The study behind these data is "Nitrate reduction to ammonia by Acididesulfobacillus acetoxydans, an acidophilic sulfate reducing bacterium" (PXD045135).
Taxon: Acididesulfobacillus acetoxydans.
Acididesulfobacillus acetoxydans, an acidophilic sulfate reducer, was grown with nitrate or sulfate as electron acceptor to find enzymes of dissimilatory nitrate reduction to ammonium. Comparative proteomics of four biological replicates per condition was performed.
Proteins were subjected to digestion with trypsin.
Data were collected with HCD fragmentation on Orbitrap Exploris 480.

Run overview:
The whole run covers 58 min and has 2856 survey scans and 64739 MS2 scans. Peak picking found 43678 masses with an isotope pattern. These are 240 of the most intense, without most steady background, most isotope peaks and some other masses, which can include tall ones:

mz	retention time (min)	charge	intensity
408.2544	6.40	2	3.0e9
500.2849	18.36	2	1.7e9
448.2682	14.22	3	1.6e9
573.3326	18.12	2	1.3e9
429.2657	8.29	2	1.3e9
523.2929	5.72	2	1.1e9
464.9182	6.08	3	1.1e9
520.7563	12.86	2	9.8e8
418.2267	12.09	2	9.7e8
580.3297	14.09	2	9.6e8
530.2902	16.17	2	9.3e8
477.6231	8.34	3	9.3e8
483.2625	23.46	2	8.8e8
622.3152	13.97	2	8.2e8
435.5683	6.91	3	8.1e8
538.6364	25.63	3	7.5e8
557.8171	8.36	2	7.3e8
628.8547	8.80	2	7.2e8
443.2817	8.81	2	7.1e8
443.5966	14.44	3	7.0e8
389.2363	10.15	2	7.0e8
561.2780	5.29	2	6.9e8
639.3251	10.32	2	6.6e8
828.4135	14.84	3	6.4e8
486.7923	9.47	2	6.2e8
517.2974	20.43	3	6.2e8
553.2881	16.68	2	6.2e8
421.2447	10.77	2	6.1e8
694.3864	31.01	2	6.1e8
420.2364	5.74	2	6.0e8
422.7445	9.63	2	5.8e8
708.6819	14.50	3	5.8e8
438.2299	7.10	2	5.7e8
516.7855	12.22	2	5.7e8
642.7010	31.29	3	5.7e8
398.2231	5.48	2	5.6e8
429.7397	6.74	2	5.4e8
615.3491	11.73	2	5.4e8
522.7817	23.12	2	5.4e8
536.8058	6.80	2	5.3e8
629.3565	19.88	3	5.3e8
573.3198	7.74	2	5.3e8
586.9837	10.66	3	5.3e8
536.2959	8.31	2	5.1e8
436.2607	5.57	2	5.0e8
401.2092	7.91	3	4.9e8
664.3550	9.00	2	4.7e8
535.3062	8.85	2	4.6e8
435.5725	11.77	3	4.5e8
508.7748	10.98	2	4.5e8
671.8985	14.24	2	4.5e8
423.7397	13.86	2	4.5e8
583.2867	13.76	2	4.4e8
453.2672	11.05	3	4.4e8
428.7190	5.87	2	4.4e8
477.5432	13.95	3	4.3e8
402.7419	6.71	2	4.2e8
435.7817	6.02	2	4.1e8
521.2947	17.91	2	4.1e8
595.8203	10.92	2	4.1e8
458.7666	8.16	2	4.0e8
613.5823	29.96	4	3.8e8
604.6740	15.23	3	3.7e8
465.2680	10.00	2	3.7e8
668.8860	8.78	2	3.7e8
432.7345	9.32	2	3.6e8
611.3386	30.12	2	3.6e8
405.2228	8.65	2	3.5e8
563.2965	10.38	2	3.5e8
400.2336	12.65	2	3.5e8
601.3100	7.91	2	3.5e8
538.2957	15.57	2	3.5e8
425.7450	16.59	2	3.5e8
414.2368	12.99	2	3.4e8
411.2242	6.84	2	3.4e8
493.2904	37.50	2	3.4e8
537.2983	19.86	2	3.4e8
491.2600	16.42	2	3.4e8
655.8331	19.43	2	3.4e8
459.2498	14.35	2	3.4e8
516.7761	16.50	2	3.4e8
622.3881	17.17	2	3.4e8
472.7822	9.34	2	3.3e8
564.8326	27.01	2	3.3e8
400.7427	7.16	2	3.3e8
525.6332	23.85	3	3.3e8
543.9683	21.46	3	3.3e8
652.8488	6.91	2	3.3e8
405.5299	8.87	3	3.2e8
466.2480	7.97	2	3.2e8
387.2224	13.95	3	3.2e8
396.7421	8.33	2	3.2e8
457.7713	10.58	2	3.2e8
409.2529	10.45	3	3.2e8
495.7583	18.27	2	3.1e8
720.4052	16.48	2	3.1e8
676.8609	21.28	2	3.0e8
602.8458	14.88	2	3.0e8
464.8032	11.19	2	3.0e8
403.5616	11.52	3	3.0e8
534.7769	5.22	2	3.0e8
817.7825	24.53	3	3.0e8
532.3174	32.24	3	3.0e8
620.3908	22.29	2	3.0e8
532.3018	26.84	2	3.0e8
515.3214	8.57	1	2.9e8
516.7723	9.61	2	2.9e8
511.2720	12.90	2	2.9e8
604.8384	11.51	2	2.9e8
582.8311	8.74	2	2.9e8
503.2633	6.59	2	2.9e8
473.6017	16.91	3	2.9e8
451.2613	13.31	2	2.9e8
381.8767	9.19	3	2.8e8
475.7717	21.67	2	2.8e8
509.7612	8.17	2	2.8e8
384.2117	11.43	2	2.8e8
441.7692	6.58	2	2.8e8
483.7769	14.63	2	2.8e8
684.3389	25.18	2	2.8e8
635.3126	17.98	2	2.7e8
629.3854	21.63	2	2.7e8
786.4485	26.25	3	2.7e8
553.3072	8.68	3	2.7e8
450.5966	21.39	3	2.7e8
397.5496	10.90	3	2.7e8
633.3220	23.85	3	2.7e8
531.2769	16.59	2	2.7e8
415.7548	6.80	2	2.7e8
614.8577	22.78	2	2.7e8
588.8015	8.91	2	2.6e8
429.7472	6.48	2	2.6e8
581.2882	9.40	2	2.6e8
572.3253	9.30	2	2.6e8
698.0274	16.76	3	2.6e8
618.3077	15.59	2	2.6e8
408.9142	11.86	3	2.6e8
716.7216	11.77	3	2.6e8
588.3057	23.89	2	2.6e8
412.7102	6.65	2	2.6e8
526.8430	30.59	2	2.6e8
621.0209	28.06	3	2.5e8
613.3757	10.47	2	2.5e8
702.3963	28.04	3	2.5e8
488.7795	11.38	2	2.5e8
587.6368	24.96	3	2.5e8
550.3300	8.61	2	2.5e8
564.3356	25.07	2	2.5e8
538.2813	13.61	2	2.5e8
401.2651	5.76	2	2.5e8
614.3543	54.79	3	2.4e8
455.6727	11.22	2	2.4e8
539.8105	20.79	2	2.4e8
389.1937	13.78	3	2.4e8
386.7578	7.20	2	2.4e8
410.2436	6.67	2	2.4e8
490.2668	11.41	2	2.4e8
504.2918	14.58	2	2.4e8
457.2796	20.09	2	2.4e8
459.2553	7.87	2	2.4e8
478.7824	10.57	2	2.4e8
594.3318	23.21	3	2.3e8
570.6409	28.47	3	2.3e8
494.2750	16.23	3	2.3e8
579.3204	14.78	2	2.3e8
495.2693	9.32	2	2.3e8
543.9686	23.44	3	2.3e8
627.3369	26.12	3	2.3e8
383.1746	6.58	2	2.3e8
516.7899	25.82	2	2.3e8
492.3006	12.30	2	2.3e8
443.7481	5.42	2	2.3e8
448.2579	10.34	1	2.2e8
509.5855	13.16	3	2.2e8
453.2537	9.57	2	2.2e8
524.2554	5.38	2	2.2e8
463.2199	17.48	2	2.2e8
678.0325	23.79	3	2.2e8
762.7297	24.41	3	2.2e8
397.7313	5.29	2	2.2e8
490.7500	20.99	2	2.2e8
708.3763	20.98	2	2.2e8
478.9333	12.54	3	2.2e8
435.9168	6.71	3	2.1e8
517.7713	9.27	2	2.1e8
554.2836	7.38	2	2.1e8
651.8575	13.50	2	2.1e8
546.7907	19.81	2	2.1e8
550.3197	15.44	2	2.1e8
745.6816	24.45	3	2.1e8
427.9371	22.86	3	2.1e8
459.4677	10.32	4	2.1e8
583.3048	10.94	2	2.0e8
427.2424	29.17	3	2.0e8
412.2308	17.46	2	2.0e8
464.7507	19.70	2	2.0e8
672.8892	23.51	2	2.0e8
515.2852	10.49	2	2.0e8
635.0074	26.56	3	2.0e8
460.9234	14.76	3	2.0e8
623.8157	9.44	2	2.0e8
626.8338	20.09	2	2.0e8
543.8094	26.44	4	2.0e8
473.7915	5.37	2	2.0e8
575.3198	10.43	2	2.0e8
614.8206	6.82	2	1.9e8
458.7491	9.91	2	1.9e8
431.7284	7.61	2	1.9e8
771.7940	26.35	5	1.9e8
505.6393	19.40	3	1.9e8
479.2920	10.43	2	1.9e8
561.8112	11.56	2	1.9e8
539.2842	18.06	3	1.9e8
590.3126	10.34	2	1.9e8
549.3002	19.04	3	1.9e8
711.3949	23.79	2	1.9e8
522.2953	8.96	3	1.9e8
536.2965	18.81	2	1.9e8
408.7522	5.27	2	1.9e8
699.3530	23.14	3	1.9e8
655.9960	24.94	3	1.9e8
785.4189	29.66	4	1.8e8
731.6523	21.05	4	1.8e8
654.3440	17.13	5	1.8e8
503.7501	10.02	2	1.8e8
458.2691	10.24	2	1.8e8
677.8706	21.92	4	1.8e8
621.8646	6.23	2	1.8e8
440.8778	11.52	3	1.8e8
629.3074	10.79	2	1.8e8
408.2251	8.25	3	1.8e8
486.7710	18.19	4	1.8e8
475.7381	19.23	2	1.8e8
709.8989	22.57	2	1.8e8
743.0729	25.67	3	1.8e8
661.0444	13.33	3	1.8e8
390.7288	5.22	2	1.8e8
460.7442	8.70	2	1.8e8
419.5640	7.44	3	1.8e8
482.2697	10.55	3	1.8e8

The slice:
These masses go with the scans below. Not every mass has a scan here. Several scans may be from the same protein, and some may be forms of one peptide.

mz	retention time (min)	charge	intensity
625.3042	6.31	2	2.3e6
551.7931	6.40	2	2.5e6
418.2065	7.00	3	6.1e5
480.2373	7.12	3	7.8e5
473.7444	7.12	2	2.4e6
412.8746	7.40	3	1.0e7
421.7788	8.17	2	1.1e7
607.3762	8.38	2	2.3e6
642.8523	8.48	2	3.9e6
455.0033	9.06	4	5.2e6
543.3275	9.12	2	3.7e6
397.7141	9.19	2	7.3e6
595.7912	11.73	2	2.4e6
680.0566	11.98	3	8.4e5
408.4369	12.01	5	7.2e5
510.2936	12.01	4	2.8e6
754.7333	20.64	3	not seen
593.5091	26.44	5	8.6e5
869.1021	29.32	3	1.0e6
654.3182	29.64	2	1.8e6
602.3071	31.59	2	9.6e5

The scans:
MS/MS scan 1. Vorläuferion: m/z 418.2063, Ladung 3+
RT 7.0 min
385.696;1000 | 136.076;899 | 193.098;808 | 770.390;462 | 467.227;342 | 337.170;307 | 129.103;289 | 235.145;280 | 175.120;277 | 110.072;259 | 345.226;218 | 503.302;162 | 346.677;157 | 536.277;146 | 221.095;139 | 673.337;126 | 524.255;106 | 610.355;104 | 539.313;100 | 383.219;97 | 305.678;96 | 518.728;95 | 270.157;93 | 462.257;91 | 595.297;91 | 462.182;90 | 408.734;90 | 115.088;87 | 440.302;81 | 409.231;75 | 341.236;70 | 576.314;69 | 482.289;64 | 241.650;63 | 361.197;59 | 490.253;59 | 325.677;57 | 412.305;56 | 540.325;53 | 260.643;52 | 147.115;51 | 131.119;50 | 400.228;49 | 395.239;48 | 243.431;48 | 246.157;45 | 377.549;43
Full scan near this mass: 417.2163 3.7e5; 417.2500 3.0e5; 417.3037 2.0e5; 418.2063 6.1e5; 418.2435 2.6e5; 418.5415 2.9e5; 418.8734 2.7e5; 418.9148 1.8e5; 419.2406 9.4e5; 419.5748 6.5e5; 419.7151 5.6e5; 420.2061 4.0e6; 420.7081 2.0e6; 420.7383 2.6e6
Leading candidate: GYVYPHH[Oxidation]HAR
Estimated probability: 0.60
Next best: GYVYPH[Oxidation]HHAR (confidence 0.10); other (confidence 0.30)
Localization is not certain.
From: N-acyl-L-amino acid amidohydrolase (DEACI_0801, A0A8S0X6S2), if the peptide is right
Peak labels, taking the likeliest candidate: [(110.072, "imm. H"), (136.076, "imm. Y"), (175.120, "y1"), (193.098, "a2"), (221.095, "b2"), (246.157, "y2"), (337.170, "y5++"), (383.219, "y3"), (385.696, "y6++"), (467.227, "y7++"), (536.277, "y4"), (673.337, "y5"), (770.390, "y6")]

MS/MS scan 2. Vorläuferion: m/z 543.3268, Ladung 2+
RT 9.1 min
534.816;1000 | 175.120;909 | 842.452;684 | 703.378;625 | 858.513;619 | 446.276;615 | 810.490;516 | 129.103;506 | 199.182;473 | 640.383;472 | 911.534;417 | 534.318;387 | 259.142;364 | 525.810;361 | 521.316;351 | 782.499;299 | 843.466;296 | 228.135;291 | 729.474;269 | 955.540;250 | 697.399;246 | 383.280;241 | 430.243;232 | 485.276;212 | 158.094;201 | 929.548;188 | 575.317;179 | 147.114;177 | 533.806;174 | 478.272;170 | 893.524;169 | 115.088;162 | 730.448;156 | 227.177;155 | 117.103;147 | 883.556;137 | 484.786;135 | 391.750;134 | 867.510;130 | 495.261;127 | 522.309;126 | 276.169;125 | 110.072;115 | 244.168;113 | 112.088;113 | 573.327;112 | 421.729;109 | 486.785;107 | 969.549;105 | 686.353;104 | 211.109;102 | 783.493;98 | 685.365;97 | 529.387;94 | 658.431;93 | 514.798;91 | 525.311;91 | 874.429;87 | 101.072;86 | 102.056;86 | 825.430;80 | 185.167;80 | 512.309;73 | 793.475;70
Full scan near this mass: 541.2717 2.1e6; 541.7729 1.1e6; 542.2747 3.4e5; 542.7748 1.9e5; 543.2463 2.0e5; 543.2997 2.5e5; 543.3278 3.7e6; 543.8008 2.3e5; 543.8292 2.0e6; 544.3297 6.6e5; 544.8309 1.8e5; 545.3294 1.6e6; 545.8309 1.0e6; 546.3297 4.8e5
Leading candidate: LLRQEGITR
Estimated probability: 0.99
From: Dinucleotide-utilizing enzyme possibly involved in molybdopterin or thiamin biosynthesis (DEACI_2556, A0A8S0XC64)
Peak labels: [(101.072, "imm. Q"), (102.056, "imm. E"), (112.088, "imm. R-NH3"), (158.094, "y1-NH3"), (175.120, "y1"), (199.182, "a2"), (227.177, "b2"), (259.142, "y2-NH3"), (276.169, "y2"), (383.280, "b3"), (421.729, "y7-NH3++"), (430.243, "y7++"), (446.276, "y4"), (478.272, "y8-NH3++"), (486.785, "y8++"), (534.318, "precursor-H2O++"), (534.816, "precursor-NH3++"), (575.317, "y5"), (640.383, "b5"), (685.365, "y6-H2O"), (686.353, "y6-NH3"), (697.399, "b6"), (703.378, "y6"), (810.490, "b7"), (842.452, "y7-NH3"), (893.524, "b8-H2O"), (911.534, "b8"), (955.540, "y8-NH3")]

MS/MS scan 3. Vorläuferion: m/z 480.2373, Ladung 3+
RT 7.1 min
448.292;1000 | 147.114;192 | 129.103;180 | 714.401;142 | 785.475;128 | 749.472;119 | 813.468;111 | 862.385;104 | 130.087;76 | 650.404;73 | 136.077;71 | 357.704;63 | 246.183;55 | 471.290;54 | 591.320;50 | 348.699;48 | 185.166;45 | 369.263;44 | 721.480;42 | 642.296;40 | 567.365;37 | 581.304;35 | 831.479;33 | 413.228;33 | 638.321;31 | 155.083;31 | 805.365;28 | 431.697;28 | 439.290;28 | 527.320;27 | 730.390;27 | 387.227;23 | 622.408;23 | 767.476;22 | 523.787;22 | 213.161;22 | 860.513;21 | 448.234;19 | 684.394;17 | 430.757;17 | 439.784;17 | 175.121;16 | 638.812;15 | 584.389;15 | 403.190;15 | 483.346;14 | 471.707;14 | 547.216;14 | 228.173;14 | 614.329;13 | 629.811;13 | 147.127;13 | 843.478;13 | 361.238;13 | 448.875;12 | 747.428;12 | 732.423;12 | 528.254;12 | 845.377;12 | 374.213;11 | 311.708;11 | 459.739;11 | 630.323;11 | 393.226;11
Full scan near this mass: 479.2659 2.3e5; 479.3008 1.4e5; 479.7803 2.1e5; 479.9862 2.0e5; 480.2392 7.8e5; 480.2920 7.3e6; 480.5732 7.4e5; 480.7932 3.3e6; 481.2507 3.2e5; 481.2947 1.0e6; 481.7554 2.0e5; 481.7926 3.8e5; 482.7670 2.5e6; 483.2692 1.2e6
Leading candidate: YNDKLEETDRR
Estimated probability: 0.90
From: succinate dehydrogenase (DEACI_2530, A0A8S0X5Q6)
Peak labels: [(136.077, "imm. Y"), (175.121, "y1"), (403.190, "y6++"), (459.739, "y7++"), (523.787, "y8++"), (581.304, "y9++"), (629.811, "y10-NH3++"), (638.321, "y10++")]

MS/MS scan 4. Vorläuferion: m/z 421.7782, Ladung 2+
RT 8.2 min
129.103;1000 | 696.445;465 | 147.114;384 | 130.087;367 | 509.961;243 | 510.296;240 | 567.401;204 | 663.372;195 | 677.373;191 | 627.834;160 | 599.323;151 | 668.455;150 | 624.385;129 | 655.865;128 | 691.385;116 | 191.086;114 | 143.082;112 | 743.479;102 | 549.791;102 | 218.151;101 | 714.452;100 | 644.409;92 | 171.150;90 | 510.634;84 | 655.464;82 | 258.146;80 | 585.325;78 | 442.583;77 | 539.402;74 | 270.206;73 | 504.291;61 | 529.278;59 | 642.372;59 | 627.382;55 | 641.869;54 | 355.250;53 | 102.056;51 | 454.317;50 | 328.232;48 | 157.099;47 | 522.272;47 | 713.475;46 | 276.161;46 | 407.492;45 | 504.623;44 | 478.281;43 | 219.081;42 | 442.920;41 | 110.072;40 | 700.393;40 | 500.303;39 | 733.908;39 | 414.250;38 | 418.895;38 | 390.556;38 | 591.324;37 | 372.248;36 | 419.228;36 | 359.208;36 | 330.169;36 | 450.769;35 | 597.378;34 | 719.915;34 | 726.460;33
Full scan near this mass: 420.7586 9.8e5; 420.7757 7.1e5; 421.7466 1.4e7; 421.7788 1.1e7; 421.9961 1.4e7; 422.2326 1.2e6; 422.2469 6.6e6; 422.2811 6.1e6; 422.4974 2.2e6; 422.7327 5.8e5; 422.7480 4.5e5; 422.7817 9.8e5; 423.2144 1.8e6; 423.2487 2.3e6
Leading candidate: VVRVLEK
Estimated probability: 0.99
From: N-acyl-L-amino acid amidohydrolase (DEACI_0801, A0A8S0X6S2)
Peak labels: [(102.056, "imm. E"), (129.103, "y1-H2O"), (130.087, "y1-NH3"), (147.114, "y1"), (171.150, "a2"), (258.146, "y2-H2O"), (276.161, "y2"), (355.250, "b3"), (372.248, "y6++"), (454.317, "b4"), (539.402, "a5"), (567.401, "b5"), (627.382, "y5-NH3"), (644.409, "y5"), (696.445, "b6"), (726.460, "y6-NH3"), (743.479, "y6")]

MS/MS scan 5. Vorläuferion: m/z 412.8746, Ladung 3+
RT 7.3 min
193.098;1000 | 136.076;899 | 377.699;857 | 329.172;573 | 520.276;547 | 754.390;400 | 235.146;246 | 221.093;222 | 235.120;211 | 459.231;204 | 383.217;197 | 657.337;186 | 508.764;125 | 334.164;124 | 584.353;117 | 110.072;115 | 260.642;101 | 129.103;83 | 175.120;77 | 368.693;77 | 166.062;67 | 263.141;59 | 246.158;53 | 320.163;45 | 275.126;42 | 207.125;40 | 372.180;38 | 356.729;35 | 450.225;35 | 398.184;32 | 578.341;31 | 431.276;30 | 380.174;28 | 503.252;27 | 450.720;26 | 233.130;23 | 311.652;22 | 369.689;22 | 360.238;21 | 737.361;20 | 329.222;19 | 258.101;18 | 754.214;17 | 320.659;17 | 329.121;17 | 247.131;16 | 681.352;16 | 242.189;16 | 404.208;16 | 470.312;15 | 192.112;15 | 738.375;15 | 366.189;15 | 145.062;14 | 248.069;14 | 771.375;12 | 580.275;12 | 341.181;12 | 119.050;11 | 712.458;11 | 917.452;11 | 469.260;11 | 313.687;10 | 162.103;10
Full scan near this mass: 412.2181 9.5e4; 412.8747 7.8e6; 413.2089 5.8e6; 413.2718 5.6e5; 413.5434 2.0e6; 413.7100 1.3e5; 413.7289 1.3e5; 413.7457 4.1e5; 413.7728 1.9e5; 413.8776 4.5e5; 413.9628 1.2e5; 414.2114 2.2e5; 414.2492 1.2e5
Leading candidate: GYVYPHHHAR
Estimated probability: 0.99
From: N-acyl-L-amino acid amidohydrolase (DEACI_0801, A0A8S0X6S2)
Peak labels: [(110.072, "imm. H"), (136.076, "imm. Y"), (175.120, "y1"), (192.112, "y3++"), (193.098, "a2"), (207.125, "int(PH-CO)"), (221.093, "b2"), (235.120, "int(PH)"), (235.146, "int(YV-CO)"), (246.158, "y2"), (247.131, "int(HH-CO)"), (260.642, "y4++"), (263.141, "int(YV)"), (275.126, "int(HH)"), (320.163, "b3"), (320.659, "y5-NH3++"), (329.172, "y5++"), (366.189, "y3-NH3"), (372.180, "int(PHH)"), (377.699, "y6++"), (383.217, "y3"), (398.184, "int(YPH)"), (450.720, "y7-NH3++"), (459.231, "y7++"), (503.252, "y4-NH3"), (508.764, "y8++"), (520.276, "y4"), (580.275, "b5"), (657.337, "y5"), (737.361, "y6-NH3"), (754.390, "y6"), (917.452, "y7")]

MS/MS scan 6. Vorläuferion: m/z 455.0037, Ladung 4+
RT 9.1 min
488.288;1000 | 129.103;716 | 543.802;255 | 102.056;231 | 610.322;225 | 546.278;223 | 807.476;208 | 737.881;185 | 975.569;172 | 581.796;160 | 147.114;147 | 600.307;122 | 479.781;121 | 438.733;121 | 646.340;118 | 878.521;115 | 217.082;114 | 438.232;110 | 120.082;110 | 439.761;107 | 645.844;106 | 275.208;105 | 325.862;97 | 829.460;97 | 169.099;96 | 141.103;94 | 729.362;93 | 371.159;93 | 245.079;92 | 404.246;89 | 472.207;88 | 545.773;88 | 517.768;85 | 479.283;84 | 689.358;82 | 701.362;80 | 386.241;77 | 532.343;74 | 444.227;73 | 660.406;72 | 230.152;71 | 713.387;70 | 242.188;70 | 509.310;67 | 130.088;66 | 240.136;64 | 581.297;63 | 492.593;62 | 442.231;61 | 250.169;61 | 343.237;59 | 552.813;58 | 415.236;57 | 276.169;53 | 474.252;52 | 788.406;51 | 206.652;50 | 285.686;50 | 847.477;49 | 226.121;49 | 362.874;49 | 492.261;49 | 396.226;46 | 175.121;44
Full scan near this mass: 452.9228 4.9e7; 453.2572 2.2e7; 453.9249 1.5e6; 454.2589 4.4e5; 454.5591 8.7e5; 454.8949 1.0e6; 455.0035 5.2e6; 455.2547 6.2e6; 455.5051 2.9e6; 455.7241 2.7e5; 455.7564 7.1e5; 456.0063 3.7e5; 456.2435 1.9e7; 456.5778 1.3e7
Leading candidate: IKTPSADEPAFQKEKK
Estimated probability: 0.99
From: succinate dehydrogenase (DEACI_2530, A0A8S0X5Q6)
Peak labels: [(102.056, "imm. E"), (120.082, "imm. F"), (129.103, "y1-H2O"), (130.088, "y1-NH3"), (141.103, "int(PA-CO)"), (147.114, "y1"), (169.099, "int(PA)"), (217.082, "int(DE-CO)"), (230.152, "int(KT)"), (242.188, "b2"), (245.079, "int(DE)"), (275.208, "y2"), (325.862, "y8+++"), (343.237, "b3"), (371.159, "int(PSAD)"), (386.241, "y3-H2O"), (404.246, "y3"), (439.761, "y7++"), (444.227, "int(PAFQ)"), (479.283, "y8-H2O++"), (479.781, "y8-NH3++"), (488.288, "y8++"), (492.261, "y13+++"), (492.593, "y13+++ iso1"), (509.310, "b5-H2O"), (532.343, "y4"), (543.802, "y9-H2O++"), (552.813, "y9++"), (610.322, "y10++"), (645.844, "y11++"), (646.340, "y11++ iso1"), (660.406, "y5"), (689.358, "y12++"), (701.362, "int(PAFQKE)"), (713.387, "b7"), (729.362, "y13-NH3++"), (737.881, "y13++"), (788.406, "y14++"), (807.476, "y6"), (878.521, "y7"), (975.569, "y8")]

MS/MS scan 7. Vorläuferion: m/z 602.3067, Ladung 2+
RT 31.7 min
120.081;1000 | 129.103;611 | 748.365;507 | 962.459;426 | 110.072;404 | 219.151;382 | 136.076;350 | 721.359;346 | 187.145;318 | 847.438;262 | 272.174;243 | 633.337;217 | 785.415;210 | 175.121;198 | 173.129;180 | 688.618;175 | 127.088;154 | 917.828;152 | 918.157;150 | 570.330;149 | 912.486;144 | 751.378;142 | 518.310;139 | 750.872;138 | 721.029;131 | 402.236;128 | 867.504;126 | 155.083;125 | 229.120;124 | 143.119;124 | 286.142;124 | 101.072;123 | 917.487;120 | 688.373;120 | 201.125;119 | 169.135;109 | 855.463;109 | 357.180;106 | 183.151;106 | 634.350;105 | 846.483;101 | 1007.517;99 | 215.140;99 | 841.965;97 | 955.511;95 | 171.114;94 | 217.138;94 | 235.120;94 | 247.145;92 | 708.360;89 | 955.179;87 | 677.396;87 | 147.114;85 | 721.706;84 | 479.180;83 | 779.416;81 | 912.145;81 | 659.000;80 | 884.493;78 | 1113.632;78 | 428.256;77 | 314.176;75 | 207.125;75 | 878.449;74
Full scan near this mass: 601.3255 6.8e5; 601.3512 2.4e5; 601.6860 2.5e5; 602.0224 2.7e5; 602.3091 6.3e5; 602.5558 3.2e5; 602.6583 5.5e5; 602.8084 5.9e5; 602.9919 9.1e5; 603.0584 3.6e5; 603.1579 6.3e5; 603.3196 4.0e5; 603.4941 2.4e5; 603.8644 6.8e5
Leading candidate: AGLDVDDFVPR
Estimated probability: 0.99
From: Methylmalonyl-CoA mutase (DEACI_1922, A0A8S0W337)
Peak labels: [(101.072, "a2"), (120.081, "imm. F"), (175.121, "y1"), (272.174, "y2"), (286.142, "int(GLD)"), (357.180, "b4"), (518.310, "y4"), (633.337, "y5"), (748.365, "y6"), (847.438, "y7"), (962.459, "y8")]

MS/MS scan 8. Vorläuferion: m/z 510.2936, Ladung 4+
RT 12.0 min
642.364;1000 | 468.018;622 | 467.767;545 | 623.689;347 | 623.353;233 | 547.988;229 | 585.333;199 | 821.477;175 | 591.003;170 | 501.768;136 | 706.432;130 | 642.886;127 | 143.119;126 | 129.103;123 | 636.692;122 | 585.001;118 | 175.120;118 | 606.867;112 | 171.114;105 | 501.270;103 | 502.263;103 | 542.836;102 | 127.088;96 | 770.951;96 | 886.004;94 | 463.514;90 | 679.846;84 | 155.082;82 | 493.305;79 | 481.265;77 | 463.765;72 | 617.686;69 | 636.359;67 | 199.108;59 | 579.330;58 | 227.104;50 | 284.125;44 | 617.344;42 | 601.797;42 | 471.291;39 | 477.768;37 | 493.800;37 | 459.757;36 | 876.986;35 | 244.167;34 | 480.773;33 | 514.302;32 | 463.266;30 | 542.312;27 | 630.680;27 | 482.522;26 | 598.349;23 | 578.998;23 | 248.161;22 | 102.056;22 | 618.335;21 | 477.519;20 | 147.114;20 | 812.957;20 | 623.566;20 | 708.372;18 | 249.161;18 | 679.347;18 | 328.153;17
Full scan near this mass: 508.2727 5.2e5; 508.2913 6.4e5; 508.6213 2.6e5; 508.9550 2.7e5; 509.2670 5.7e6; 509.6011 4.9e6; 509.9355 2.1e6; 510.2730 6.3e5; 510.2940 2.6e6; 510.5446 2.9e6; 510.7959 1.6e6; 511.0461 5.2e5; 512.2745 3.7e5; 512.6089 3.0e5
Leading candidate: IGPETEKAQVGRVQELKR
Estimated probability: 0.99
From: Methylmalonyl-CoA mutase (DEACI_1922, A0A8S0W337)
Peak labels: [(102.056, "imm. E"), (127.088, "int(GP-CO)"), (143.119, "a2"), (155.082, "int(GP)"), (171.114, "b2"), (175.120, "y1"), (199.108, "int(PE-CO)"), (227.104, "int(PE)"), (284.125, "int(GPE)"), (328.153, "int(PET)"), (467.767, "y16++++"), (468.018, "y16++++ iso1"), (471.291, "y12+++"), (493.305, "y8++"), (514.302, "y13+++"), (542.836, "y9++"), (547.988, "y14+++"), (591.003, "y15+++"), (598.349, "y10-NH3++"), (606.867, "y10++"), (623.353, "y16+++"), (623.689, "y16+++ iso1"), (642.364, "y17+++"), (706.432, "y12++"), (770.951, "y13++"), (812.957, "y14-NH3++"), (821.477, "y14++"), (876.986, "y15-H2O++"), (886.004, "y15++")]

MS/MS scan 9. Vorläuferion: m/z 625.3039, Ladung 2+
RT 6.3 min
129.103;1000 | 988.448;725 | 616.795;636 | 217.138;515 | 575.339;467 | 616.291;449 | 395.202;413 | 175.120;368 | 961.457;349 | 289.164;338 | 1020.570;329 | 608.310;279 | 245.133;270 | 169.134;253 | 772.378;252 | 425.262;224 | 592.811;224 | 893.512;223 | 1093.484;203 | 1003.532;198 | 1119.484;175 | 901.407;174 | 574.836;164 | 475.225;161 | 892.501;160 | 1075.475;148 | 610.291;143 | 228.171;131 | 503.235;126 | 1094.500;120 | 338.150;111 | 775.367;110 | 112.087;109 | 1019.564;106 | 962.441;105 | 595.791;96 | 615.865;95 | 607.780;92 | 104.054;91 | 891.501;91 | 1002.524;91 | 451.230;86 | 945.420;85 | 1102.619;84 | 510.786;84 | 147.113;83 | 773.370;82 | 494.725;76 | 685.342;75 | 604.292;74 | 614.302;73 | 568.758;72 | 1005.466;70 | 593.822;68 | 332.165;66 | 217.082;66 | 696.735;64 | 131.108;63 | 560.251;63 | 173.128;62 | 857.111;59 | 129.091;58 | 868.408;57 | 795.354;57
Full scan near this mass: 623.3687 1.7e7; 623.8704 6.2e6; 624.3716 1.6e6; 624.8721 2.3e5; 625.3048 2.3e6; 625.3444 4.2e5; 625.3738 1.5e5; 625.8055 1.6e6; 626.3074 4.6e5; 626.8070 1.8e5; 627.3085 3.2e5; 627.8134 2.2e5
Leading candidate: LMSESARGEGGR
Estimated probability: 0.99
From: succinate dehydrogenase (DEACI_2530, A0A8S0X5Q6)
Peak labels: [(104.054, "imm. M"), (112.087, "imm. R-NH3"), (175.120, "y1"), (217.082, "int(SE)"), (217.138, "a2"), (245.133, "b2"), (289.164, "y3"), (332.165, "b3"), (395.202, "y8++"), (475.225, "y5"), (494.725, "y10-NH3++"), (503.235, "y10++"), (560.251, "y11-NH3++"), (568.758, "y11++"), (614.302, "y6-NH3"), (616.291, "precursor-H2O++"), (616.795, "precursor-NH3++"), (685.342, "y7-NH3"), (772.378, "y8-NH3"), (775.367, "b7"), (901.407, "y9-NH3"), (961.457, "b9"), (988.448, "y10-NH3"), (1005.466, "y10"), (1075.475, "b11"), (1119.484, "y11-NH3")]

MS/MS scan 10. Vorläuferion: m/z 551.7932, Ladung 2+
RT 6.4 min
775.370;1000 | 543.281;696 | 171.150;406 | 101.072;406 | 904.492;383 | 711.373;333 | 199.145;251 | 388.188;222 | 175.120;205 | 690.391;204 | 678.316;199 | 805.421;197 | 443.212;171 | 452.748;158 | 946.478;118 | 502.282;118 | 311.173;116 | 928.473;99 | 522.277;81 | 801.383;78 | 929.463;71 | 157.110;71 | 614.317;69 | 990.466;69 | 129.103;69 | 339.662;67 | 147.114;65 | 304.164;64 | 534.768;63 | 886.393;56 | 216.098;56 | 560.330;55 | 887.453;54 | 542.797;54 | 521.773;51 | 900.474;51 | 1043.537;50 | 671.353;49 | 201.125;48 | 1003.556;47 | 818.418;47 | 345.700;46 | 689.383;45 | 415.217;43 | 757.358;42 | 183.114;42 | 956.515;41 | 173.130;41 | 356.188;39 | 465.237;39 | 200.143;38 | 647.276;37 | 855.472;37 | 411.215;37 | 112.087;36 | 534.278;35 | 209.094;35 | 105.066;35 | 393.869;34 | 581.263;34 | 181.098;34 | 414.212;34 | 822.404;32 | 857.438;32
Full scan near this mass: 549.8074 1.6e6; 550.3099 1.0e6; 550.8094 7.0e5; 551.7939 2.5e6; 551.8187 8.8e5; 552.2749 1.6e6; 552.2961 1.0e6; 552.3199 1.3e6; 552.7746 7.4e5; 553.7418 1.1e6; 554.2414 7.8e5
Leading candidate: RQEEKWAR
Estimated probability: 0.99
From: succinate dehydrogenase (DEACI_2530, A0A8S0X5Q6)
Peak labels: [(101.072, "imm. Q"), (112.087, "imm. R-NH3"), (157.110, "y1-H2O"), (175.120, "y1"), (414.212, "b3"), (415.217, "y3-NH3"), (465.237, "y7-NH3++"), (542.797, "precursor-H2O++"), (543.281, "precursor-NH3++"), (560.330, "y4"), (671.353, "b5"), (689.383, "y5"), (801.383, "y6-NH3"), (818.418, "y6"), (857.438, "b6"), (900.474, "a7"), (928.473, "b7"), (929.463, "y7-NH3"), (946.478, "y7")]
Probably mixed in: ISQPPEM[Oxidation]TGK/2 at m/z 552.28, with y1 147.114, b2 201.125, y5 581.263, y6 678.316, y7 775.370, y9 990.466

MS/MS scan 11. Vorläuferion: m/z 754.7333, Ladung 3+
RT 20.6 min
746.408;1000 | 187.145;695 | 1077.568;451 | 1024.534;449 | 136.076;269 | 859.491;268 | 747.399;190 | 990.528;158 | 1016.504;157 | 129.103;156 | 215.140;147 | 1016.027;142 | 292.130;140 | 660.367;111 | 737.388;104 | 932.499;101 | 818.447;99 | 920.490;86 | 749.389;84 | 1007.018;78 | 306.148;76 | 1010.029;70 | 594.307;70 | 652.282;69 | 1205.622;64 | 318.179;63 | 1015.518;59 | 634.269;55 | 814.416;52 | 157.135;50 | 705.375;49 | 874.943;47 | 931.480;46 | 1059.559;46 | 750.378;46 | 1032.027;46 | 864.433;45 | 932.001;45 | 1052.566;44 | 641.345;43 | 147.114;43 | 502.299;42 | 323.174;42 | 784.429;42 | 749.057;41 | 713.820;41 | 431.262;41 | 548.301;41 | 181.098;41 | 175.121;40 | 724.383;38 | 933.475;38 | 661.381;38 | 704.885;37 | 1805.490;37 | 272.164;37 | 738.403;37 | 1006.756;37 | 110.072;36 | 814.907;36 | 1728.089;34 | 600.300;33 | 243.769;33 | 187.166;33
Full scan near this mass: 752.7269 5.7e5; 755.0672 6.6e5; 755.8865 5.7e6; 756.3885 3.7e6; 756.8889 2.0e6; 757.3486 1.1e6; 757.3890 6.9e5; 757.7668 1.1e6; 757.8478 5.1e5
Leading candidate: TIGELNRLTGSSTNASGTALGNK
Estimated probability: 0.99
From: Spore cortex-lytic enzyme (DEACI_0390, A0A8S0VVL5)
Peak labels: [(129.103, "y1-H2O"), (147.114, "y1"), (187.145, "a2"), (215.140, "b2"), (272.164, "b3"), (318.179, "y3"), (431.262, "y4"), (502.299, "y5"), (660.367, "y7"), (747.399, "y8"), (749.057, "precursor-NH3+++"), (749.389, "b15-H2O++"), (784.429, "b7"), (818.447, "y9"), (874.943, "y18++"), (931.480, "y19++"), (1015.518, "y11-H2O"), (1016.027, "y21-NH3++"), (1016.504, "y11-NH3"), (1024.534, "y21++")]

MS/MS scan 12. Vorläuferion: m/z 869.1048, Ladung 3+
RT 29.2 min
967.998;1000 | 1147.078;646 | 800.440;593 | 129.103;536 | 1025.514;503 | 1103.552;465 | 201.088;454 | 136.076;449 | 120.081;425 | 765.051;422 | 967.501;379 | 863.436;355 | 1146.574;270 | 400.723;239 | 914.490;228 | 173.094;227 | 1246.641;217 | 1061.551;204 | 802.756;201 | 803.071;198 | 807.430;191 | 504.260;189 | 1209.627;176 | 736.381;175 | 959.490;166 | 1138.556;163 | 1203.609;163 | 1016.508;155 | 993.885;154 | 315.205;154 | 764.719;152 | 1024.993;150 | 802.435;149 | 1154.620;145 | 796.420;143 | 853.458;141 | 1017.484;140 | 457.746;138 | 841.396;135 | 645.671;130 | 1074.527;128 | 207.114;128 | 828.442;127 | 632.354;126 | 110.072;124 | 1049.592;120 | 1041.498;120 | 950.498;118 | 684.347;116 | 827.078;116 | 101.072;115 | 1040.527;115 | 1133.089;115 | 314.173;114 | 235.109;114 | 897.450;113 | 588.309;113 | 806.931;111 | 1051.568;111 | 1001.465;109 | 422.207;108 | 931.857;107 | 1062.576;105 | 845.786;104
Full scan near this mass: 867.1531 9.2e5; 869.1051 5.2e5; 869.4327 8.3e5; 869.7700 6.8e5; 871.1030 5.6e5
Leading candidate: EALSGVDPSHGALYFFNPAKTNNR
Estimated probability: 0.90
From: Spore cortex-lytic enzyme (DEACI_0390, A0A8S0VVL5)
Peak labels: [(110.072, "imm. H"), (120.081, "imm. F"), (136.076, "imm. Y"), (173.094, "a2"), (201.088, "b2"), (314.173, "b3"), (400.723, "y7++"), (457.746, "y8++"), (504.260, "y4"), (632.354, "y5"), (764.719, "y21+++"), (800.440, "y7"), (806.931, "y14++"), (807.430, "y14++ iso1"), (863.436, "precursor-NH3+++"), (897.450, "y8-NH3"), (914.490, "y8"), (967.501, "y17++"), (1016.508, "y18-NH3++"), (1024.993, "y18++"), (1061.551, "y9"), (1074.527, "y19++"), (1146.574, "y21++"), (1147.078, "y21++ iso1")]

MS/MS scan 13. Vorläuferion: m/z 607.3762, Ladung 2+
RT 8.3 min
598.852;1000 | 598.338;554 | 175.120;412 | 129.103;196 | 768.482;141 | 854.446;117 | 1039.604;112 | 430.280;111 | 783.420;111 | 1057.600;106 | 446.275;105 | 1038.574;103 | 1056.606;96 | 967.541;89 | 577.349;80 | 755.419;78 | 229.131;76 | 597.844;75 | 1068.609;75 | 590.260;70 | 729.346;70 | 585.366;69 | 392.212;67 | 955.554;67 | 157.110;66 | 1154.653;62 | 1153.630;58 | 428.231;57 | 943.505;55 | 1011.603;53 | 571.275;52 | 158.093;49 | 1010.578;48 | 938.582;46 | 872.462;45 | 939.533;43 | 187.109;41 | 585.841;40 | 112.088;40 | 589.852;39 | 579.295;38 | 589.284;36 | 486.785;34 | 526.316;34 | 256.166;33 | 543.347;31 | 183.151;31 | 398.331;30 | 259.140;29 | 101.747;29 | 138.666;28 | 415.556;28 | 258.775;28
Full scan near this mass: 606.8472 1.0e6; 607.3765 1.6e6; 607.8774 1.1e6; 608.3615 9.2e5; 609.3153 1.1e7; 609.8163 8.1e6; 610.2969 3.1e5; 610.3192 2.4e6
Relative to scan 2, this peptide measures about 128.10 Da heavier. The peaks in common include scan 2's y1, y4 and y8++. Moved by the same mass: that scan's b5 to 768.482 (b6 here), b7 to 938.582 (b8 here).
Leading candidate: KLLRQEGITR
Estimated probability: 0.75
Next best: other (confidence 0.25)
From: Dinucleotide-utilizing enzyme possibly involved in molybdopterin or thiamin biosynthesis (DEACI_2556, A0A8S0XC64), if the peptide is right
Peak labels: [(112.088, "imm. R-NH3"), (157.110, "y1-H2O"), (158.093, "y1-NH3"), (175.120, "y1"), (259.140, "y2-NH3"), (446.275, "y4"), (486.785, "y8++"), (768.482, "b6"), (938.582, "b8")]

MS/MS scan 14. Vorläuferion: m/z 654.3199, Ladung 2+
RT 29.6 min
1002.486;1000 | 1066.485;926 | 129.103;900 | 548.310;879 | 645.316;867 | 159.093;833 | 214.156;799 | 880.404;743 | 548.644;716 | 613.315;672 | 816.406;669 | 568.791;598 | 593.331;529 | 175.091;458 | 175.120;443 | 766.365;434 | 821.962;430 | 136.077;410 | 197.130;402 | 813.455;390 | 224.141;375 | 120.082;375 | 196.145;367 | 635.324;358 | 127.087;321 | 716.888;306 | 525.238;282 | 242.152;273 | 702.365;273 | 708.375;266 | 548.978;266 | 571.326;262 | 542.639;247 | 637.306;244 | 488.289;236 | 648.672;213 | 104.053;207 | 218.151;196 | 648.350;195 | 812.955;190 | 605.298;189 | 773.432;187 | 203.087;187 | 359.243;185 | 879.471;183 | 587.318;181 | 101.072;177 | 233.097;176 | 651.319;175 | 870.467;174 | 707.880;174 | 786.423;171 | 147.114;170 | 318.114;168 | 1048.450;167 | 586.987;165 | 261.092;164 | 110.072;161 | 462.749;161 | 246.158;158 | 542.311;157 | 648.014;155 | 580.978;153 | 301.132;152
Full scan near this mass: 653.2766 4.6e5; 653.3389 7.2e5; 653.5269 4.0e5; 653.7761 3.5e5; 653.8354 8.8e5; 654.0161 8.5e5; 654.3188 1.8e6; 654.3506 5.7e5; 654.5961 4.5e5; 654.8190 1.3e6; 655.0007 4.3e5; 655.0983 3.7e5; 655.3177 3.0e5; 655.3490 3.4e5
Leading candidate: QLWNMM[Oxidation]ELAR
Estimated probability: 0.98
From: succinate dehydrogenase (DEACI_2530, A0A8S0X5Q6)
Peak labels: [(101.072, "a1"), (104.053, "imm. M"), (159.093, "imm. W"), (175.120, "y1"), (214.156, "a2"), (224.141, "b2-H2O"), (242.152, "b2"), (246.158, "y2"), (359.243, "y3"), (488.289, "y4"), (525.238, "y8-NH3++"), (571.326, "y5-CH4SO"), (635.324, "y5"), (645.316, "precursor-H2O++"), (702.365, "y6-CH4SO"), (766.365, "y6"), (816.406, "y7-CH4SO"), (880.404, "y7"), (1002.486, "y8-CH4SO"), (1066.485, "y8")]

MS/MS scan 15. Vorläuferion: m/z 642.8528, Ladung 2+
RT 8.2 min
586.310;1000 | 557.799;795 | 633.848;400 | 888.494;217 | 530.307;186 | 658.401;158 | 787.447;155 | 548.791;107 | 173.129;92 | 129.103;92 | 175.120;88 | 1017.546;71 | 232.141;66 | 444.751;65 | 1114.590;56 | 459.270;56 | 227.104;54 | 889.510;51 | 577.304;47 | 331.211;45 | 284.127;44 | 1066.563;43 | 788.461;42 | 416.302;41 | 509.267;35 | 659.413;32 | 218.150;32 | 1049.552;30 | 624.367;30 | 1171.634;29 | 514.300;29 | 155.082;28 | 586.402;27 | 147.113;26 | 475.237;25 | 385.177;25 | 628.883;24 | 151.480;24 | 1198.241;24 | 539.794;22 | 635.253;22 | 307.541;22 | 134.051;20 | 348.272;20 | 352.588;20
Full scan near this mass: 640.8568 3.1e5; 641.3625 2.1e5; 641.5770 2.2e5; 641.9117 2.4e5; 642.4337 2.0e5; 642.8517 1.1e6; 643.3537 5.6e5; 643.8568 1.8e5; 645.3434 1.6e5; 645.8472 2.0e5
Relative to scan 8, the neutral mass is about 753.45 Da lighter. Recurring here: that scan's y1. Shifted by that mass, divided by the ion's charge: scan 8's y14++ to 444.751 (y8++ here), y15++ to 509.267 (y9++ here).
Leading candidate: IGPETEKAQVGR
Estimated probability: 0.99
From: Methylmalonyl-CoA mutase (DEACI_1922, A0A8S0W337)
Peak labels: [(155.082, "int(GP)"), (175.120, "y1"), (227.104, "int(PE)"), (232.141, "y2"), (284.127, "int(GPE)"), (331.211, "y3"), (444.751, "y8++"), (459.270, "y4"), (509.267, "y9++"), (530.307, "y5"), (548.791, "y10-H2O++"), (557.799, "y10++"), (577.304, "y11-H2O++"), (586.310, "y11++"), (633.848, "precursor-H2O++"), (658.401, "y6"), (787.447, "y7"), (888.494, "y8"), (1017.546, "y9"), (1114.590, "y10")]

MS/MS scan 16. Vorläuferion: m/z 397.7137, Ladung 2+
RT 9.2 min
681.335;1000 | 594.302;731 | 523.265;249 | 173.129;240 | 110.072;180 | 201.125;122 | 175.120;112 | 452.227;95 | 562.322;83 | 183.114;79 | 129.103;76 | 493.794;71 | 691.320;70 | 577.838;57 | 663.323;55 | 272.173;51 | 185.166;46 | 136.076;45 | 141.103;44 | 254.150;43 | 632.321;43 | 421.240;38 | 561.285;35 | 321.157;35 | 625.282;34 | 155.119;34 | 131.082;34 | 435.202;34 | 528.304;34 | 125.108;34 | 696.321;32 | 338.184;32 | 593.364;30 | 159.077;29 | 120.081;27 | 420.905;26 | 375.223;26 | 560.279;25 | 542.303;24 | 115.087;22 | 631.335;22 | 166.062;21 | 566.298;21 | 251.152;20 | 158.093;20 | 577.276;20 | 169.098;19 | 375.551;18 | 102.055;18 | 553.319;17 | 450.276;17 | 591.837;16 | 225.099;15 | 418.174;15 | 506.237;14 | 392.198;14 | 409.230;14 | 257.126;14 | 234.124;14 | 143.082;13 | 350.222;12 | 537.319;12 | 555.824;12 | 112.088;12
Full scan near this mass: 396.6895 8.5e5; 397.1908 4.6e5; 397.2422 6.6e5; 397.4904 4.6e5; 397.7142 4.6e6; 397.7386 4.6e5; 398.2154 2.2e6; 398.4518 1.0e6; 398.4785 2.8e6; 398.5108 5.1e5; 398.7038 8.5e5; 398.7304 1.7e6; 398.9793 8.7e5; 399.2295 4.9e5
Leading candidate: LSAANYR
Estimated probability: 0.99
From: Dinucleotide-utilizing enzyme possibly involved in molybdopterin or thiamin biosynthesis (DEACI_2556, A0A8S0XC64)
Peak labels: [(112.088, "imm. R-NH3"), (115.087, "int(AA-CO)"), (131.082, "int(SA-CO)"), (136.076, "imm. Y"), (143.082, "int(AA)"), (158.093, "y1-NH3"), (159.077, "int(SA)"), (173.129, "a2"), (175.120, "y1"), (183.114, "b2-H2O"), (201.125, "b2"), (254.150, "b3-H2O"), (257.126, "int(AAN)"), (321.157, "y2-NH3"), (338.184, "y2"), (435.202, "y3-NH3"), (452.227, "y3"), (506.237, "y4-NH3"), (523.265, "y4"), (577.276, "y5-NH3"), (594.302, "y5"), (663.323, "y6-H2O"), (681.335, "y6")]

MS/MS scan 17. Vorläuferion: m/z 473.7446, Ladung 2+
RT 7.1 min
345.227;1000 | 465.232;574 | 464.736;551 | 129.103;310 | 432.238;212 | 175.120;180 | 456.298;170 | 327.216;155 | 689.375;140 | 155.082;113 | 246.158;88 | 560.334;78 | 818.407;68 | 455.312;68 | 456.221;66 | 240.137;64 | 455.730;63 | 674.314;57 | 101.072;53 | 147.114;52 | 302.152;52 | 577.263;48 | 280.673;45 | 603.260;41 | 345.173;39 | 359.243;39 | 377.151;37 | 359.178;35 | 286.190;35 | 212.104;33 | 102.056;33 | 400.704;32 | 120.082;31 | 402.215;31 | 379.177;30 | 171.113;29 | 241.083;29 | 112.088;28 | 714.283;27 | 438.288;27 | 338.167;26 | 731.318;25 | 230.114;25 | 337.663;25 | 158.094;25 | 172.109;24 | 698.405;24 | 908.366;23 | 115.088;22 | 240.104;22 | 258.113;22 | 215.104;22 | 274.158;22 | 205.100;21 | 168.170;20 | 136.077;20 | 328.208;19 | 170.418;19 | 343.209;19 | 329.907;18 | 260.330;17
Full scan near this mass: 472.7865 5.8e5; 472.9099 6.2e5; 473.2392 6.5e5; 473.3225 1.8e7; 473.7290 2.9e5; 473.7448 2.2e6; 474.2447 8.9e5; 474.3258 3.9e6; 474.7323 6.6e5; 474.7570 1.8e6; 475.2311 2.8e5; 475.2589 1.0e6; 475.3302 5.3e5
Relative to scan 10, this peptide measures about 156.10 Da lighter. Recurring here: that scan's y1, y4 and y5. Shifted by that mass: that scan's b3 to 258.113 (b2 here).
Leading candidate: QEEKWAR
Estimated probability: 0.99
From: succinate dehydrogenase (DEACI_2530, A0A8S0X5Q6)
Peak labels: [(101.072, "a1"), (102.056, "imm. E"), (112.088, "imm. R-NH3"), (158.094, "y1-NH3"), (175.120, "y1"), (230.114, "a2"), (241.083, "b2-NH3"), (246.158, "y2"), (258.113, "b2"), (280.673, "y4++"), (400.704, "y6-H2O++"), (432.238, "y3"), (464.736, "precursor-H2O++"), (465.232, "precursor-NH3++"), (560.334, "y4"), (689.375, "y5")]

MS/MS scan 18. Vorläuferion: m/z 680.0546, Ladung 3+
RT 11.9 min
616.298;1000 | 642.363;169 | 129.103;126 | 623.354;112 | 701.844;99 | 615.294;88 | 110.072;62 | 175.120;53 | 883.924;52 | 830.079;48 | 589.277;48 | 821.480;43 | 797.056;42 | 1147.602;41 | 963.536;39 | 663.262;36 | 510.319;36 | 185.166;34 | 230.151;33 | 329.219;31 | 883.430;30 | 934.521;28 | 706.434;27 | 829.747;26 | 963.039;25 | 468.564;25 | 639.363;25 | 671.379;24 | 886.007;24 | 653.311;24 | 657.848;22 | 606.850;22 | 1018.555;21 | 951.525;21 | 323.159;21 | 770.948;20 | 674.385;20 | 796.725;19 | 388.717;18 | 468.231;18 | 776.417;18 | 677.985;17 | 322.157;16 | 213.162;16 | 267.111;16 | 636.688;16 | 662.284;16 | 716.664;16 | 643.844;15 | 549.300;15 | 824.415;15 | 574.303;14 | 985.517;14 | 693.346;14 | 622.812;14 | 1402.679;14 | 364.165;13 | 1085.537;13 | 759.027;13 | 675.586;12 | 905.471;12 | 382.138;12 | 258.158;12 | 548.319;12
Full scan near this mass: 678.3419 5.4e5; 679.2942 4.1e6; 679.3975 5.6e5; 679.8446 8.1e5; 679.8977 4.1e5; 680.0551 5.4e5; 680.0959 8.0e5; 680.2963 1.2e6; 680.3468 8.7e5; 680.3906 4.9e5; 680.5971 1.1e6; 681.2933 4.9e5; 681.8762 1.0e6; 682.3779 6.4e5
The same neutral mass as scan 8, in a different charge state and at about the same time. The peaks in common include scan 8's y1, y12++, y13++, y14++, y15++, y16+++ and y17+++.
Leading candidate: IGPETEKAQVGRVQELKR
Estimated probability: 0.90
From: Methylmalonyl-CoA mutase (DEACI_1922, A0A8S0W337)
Peak labels: [(175.120, "y1"), (623.354, "y16+++"), (642.363, "y17+++"), (674.385, "precursor-NH3+++"), (706.434, "y12++"), (770.948, "y13++"), (821.480, "y14++"), (886.007, "y15++"), (934.521, "y16++"), (963.039, "y17++"), (963.536, "y17++ iso1")]
Probably mixed in: TKVLKDHEPEHPAAEEEHEHVVR/4 at m/z 679.85, with b2 230.151, b3 329.219, y4 510.319, y5 639.363, y6 776.417, y7 905.471, y12 1402.679

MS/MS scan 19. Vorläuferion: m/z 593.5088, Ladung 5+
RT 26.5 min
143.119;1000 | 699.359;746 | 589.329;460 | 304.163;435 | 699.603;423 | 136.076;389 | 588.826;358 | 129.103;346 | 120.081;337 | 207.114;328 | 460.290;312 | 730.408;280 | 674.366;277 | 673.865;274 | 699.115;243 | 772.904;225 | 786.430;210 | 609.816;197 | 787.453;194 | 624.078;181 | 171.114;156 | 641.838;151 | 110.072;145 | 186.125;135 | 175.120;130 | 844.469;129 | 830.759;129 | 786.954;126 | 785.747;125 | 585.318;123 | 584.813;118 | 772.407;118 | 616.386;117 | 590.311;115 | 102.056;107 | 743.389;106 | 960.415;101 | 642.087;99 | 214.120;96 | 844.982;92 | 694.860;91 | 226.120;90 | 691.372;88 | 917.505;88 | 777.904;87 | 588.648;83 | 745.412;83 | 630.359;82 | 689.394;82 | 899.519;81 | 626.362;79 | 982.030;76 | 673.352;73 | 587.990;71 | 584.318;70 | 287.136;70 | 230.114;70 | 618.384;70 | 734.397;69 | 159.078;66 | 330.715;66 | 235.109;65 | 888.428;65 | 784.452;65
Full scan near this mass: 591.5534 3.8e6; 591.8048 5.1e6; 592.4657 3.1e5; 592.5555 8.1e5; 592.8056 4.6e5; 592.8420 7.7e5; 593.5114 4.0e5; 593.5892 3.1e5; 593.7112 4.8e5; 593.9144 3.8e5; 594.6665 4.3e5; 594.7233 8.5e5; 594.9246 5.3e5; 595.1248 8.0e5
Leading candidate: GITEAHGATYEFNIIKGYRPVINDER
Estimated probability: 0.90
From: N-acyl-L-amino acid amidohydrolase (DEACI_0801, A0A8S0X6S2)
Peak labels: [(102.056, "imm. E"), (110.072, "imm. H"), (120.081, "imm. F"), (136.076, "imm. Y"), (143.119, "a2"), (171.114, "b2"), (175.120, "y1"), (230.114, "int(GAT)"), (287.136, "y2-NH3"), (304.163, "y2"), (609.816, "y10++"), (673.865, "y11++"), (674.366, "y11++ iso1"), (730.408, "y12++"), (785.747, "y20+++"), (786.954, "y13++"), (787.453, "y13++ iso1"), (917.505, "y15++"), (982.030, "y16++")]

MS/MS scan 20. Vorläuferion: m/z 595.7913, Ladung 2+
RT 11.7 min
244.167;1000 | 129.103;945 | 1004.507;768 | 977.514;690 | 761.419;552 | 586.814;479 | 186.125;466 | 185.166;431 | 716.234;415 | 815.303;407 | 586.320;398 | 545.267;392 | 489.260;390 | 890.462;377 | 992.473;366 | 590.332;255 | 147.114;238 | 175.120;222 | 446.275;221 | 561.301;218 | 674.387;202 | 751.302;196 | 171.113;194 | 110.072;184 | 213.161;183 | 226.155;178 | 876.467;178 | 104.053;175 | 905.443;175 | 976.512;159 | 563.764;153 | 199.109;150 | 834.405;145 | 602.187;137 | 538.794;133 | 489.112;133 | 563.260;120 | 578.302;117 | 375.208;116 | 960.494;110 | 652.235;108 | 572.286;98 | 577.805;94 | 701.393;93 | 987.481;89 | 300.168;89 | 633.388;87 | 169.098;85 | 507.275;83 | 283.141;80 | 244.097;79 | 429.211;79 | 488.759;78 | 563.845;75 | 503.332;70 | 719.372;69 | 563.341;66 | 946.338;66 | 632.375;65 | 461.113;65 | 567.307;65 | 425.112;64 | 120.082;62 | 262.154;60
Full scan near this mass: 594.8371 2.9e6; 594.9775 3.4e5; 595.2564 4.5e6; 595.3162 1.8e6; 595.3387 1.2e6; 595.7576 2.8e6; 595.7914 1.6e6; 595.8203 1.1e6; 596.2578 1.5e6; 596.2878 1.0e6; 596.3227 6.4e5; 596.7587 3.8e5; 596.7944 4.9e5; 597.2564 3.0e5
Leading candidate: TPSADEPAFQK
Estimated probability: 0.90
From: succinate dehydrogenase (DEACI_2530, A0A8S0X5Q6)
Peak labels: [(120.082, "imm. F"), (129.103, "y1-H2O"), (147.114, "y1"), (171.113, "a2"), (199.109, "b2"), (545.267, "y10++"), (590.332, "y5"), (719.372, "y6"), (834.405, "y7"), (905.443, "y8"), (992.473, "y9")]

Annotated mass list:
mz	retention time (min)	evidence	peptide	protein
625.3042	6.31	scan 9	LMSESARGEGGR	succinate dehydrogenase (A0A8S0X5Q6)
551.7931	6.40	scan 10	RQEEKWAR	succinate dehydrogenase (A0A8S0X5Q6)
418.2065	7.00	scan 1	GYVYPHH[Oxidation]HAR (uncertain)	N-acyl-L-amino acid amidohydrolase (A0A8S0X6S2), if the peptide is right
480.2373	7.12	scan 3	YNDKLEETDRR	succinate dehydrogenase (A0A8S0X5Q6)
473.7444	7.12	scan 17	QEEKWAR	succinate dehydrogenase (A0A8S0X5Q6)
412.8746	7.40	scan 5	GYVYPHHHAR	N-acyl-L-amino acid amidohydrolase (A0A8S0X6S2)
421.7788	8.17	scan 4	VVRVLEK	N-acyl-L-amino acid amidohydrolase (A0A8S0X6S2)
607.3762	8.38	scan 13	KLLRQEGITR (uncertain)	Dinucleotide-utilizing enzyme possibly involved in molybdopterin or thiamin biosynthesis (A0A8S0XC64), if the peptide is right
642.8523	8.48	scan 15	IGPETEKAQVGR	Methylmalonyl-CoA mutase (A0A8S0W337)
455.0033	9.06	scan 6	IKTPSADEPAFQKEKK	succinate dehydrogenase (A0A8S0X5Q6)
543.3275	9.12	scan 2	LLRQEGITR	Dinucleotide-utilizing enzyme possibly involved in molybdopterin or thiamin biosynthesis (A0A8S0XC64)
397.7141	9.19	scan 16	LSAANYR	Dinucleotide-utilizing enzyme possibly involved in molybdopterin or thiamin biosynthesis (A0A8S0XC64)
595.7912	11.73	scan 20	TPSADEPAFQK	succinate dehydrogenase (A0A8S0X5Q6)
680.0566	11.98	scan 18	IGPETEKAQVGRVQELKR	Methylmalonyl-CoA mutase (A0A8S0W337)
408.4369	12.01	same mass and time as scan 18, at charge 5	IGPETEKAQVGRVQELKR	Methylmalonyl-CoA mutase (A0A8S0W337)
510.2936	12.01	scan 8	IGPETEKAQVGRVQELKR	Methylmalonyl-CoA mutase (A0A8S0W337)
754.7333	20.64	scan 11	TIGELNRLTGSSTNASGTALGNK	Spore cortex-lytic enzyme (A0A8S0VVL5)
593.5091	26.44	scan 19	GITEAHGATYEFNIIKGYRPVINDER	N-acyl-L-amino acid amidohydrolase (A0A8S0X6S2)
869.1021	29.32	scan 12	EALSGVDPSHGALYFFNPAKTNNR	Spore cortex-lytic enzyme (A0A8S0VVL5)
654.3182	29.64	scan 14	QLWNMM[Oxidation]ELAR	succinate dehydrogenase (A0A8S0X5Q6)
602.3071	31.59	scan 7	AGLDVDDFVPR	Methylmalonyl-CoA mutase (A0A8S0W337)

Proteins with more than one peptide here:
- Scans 2 and 16: 2 peptides of Dinucleotide-utilizing enzyme possibly involved in molybdopterin or thiamin biosynthesis (DEACI_2556, A0A8S0XC64). These scans cover residues 151-157 and 176-184 of its 250 residues. Scan 13 may belong here too.
- Scans 3, 6, 9, 10, 14, 17 and 20: 7 peptides of succinate dehydrogenase (DEACI_2530, A0A8S0X5Q6). These scans cover residues 245-256, 412-435, 465-475 and 504-513 of its 577 residues.
- Scans 4, 5 and 19: 3 peptides of N-acyl-L-amino acid amidohydrolase (DEACI_0801, A0A8S0X6S2). These scans cover residues 332-364 and 409-418 of its 445 residues. Scan 1 may belong here too.
- Scans 7, 8, 15 and 18: 3 peptides of Methylmalonyl-CoA mutase (DEACI_1922, A0A8S0W337). These scans cover residues 260-270 and 471-488 of its 546 residues.
- Scans 11 and 12: 2 peptides of Spore cortex-lytic enzyme (DEACI_0390, A0A8S0VVL5). These scans cover residues 89-111 and 186-209 of its 227 residues.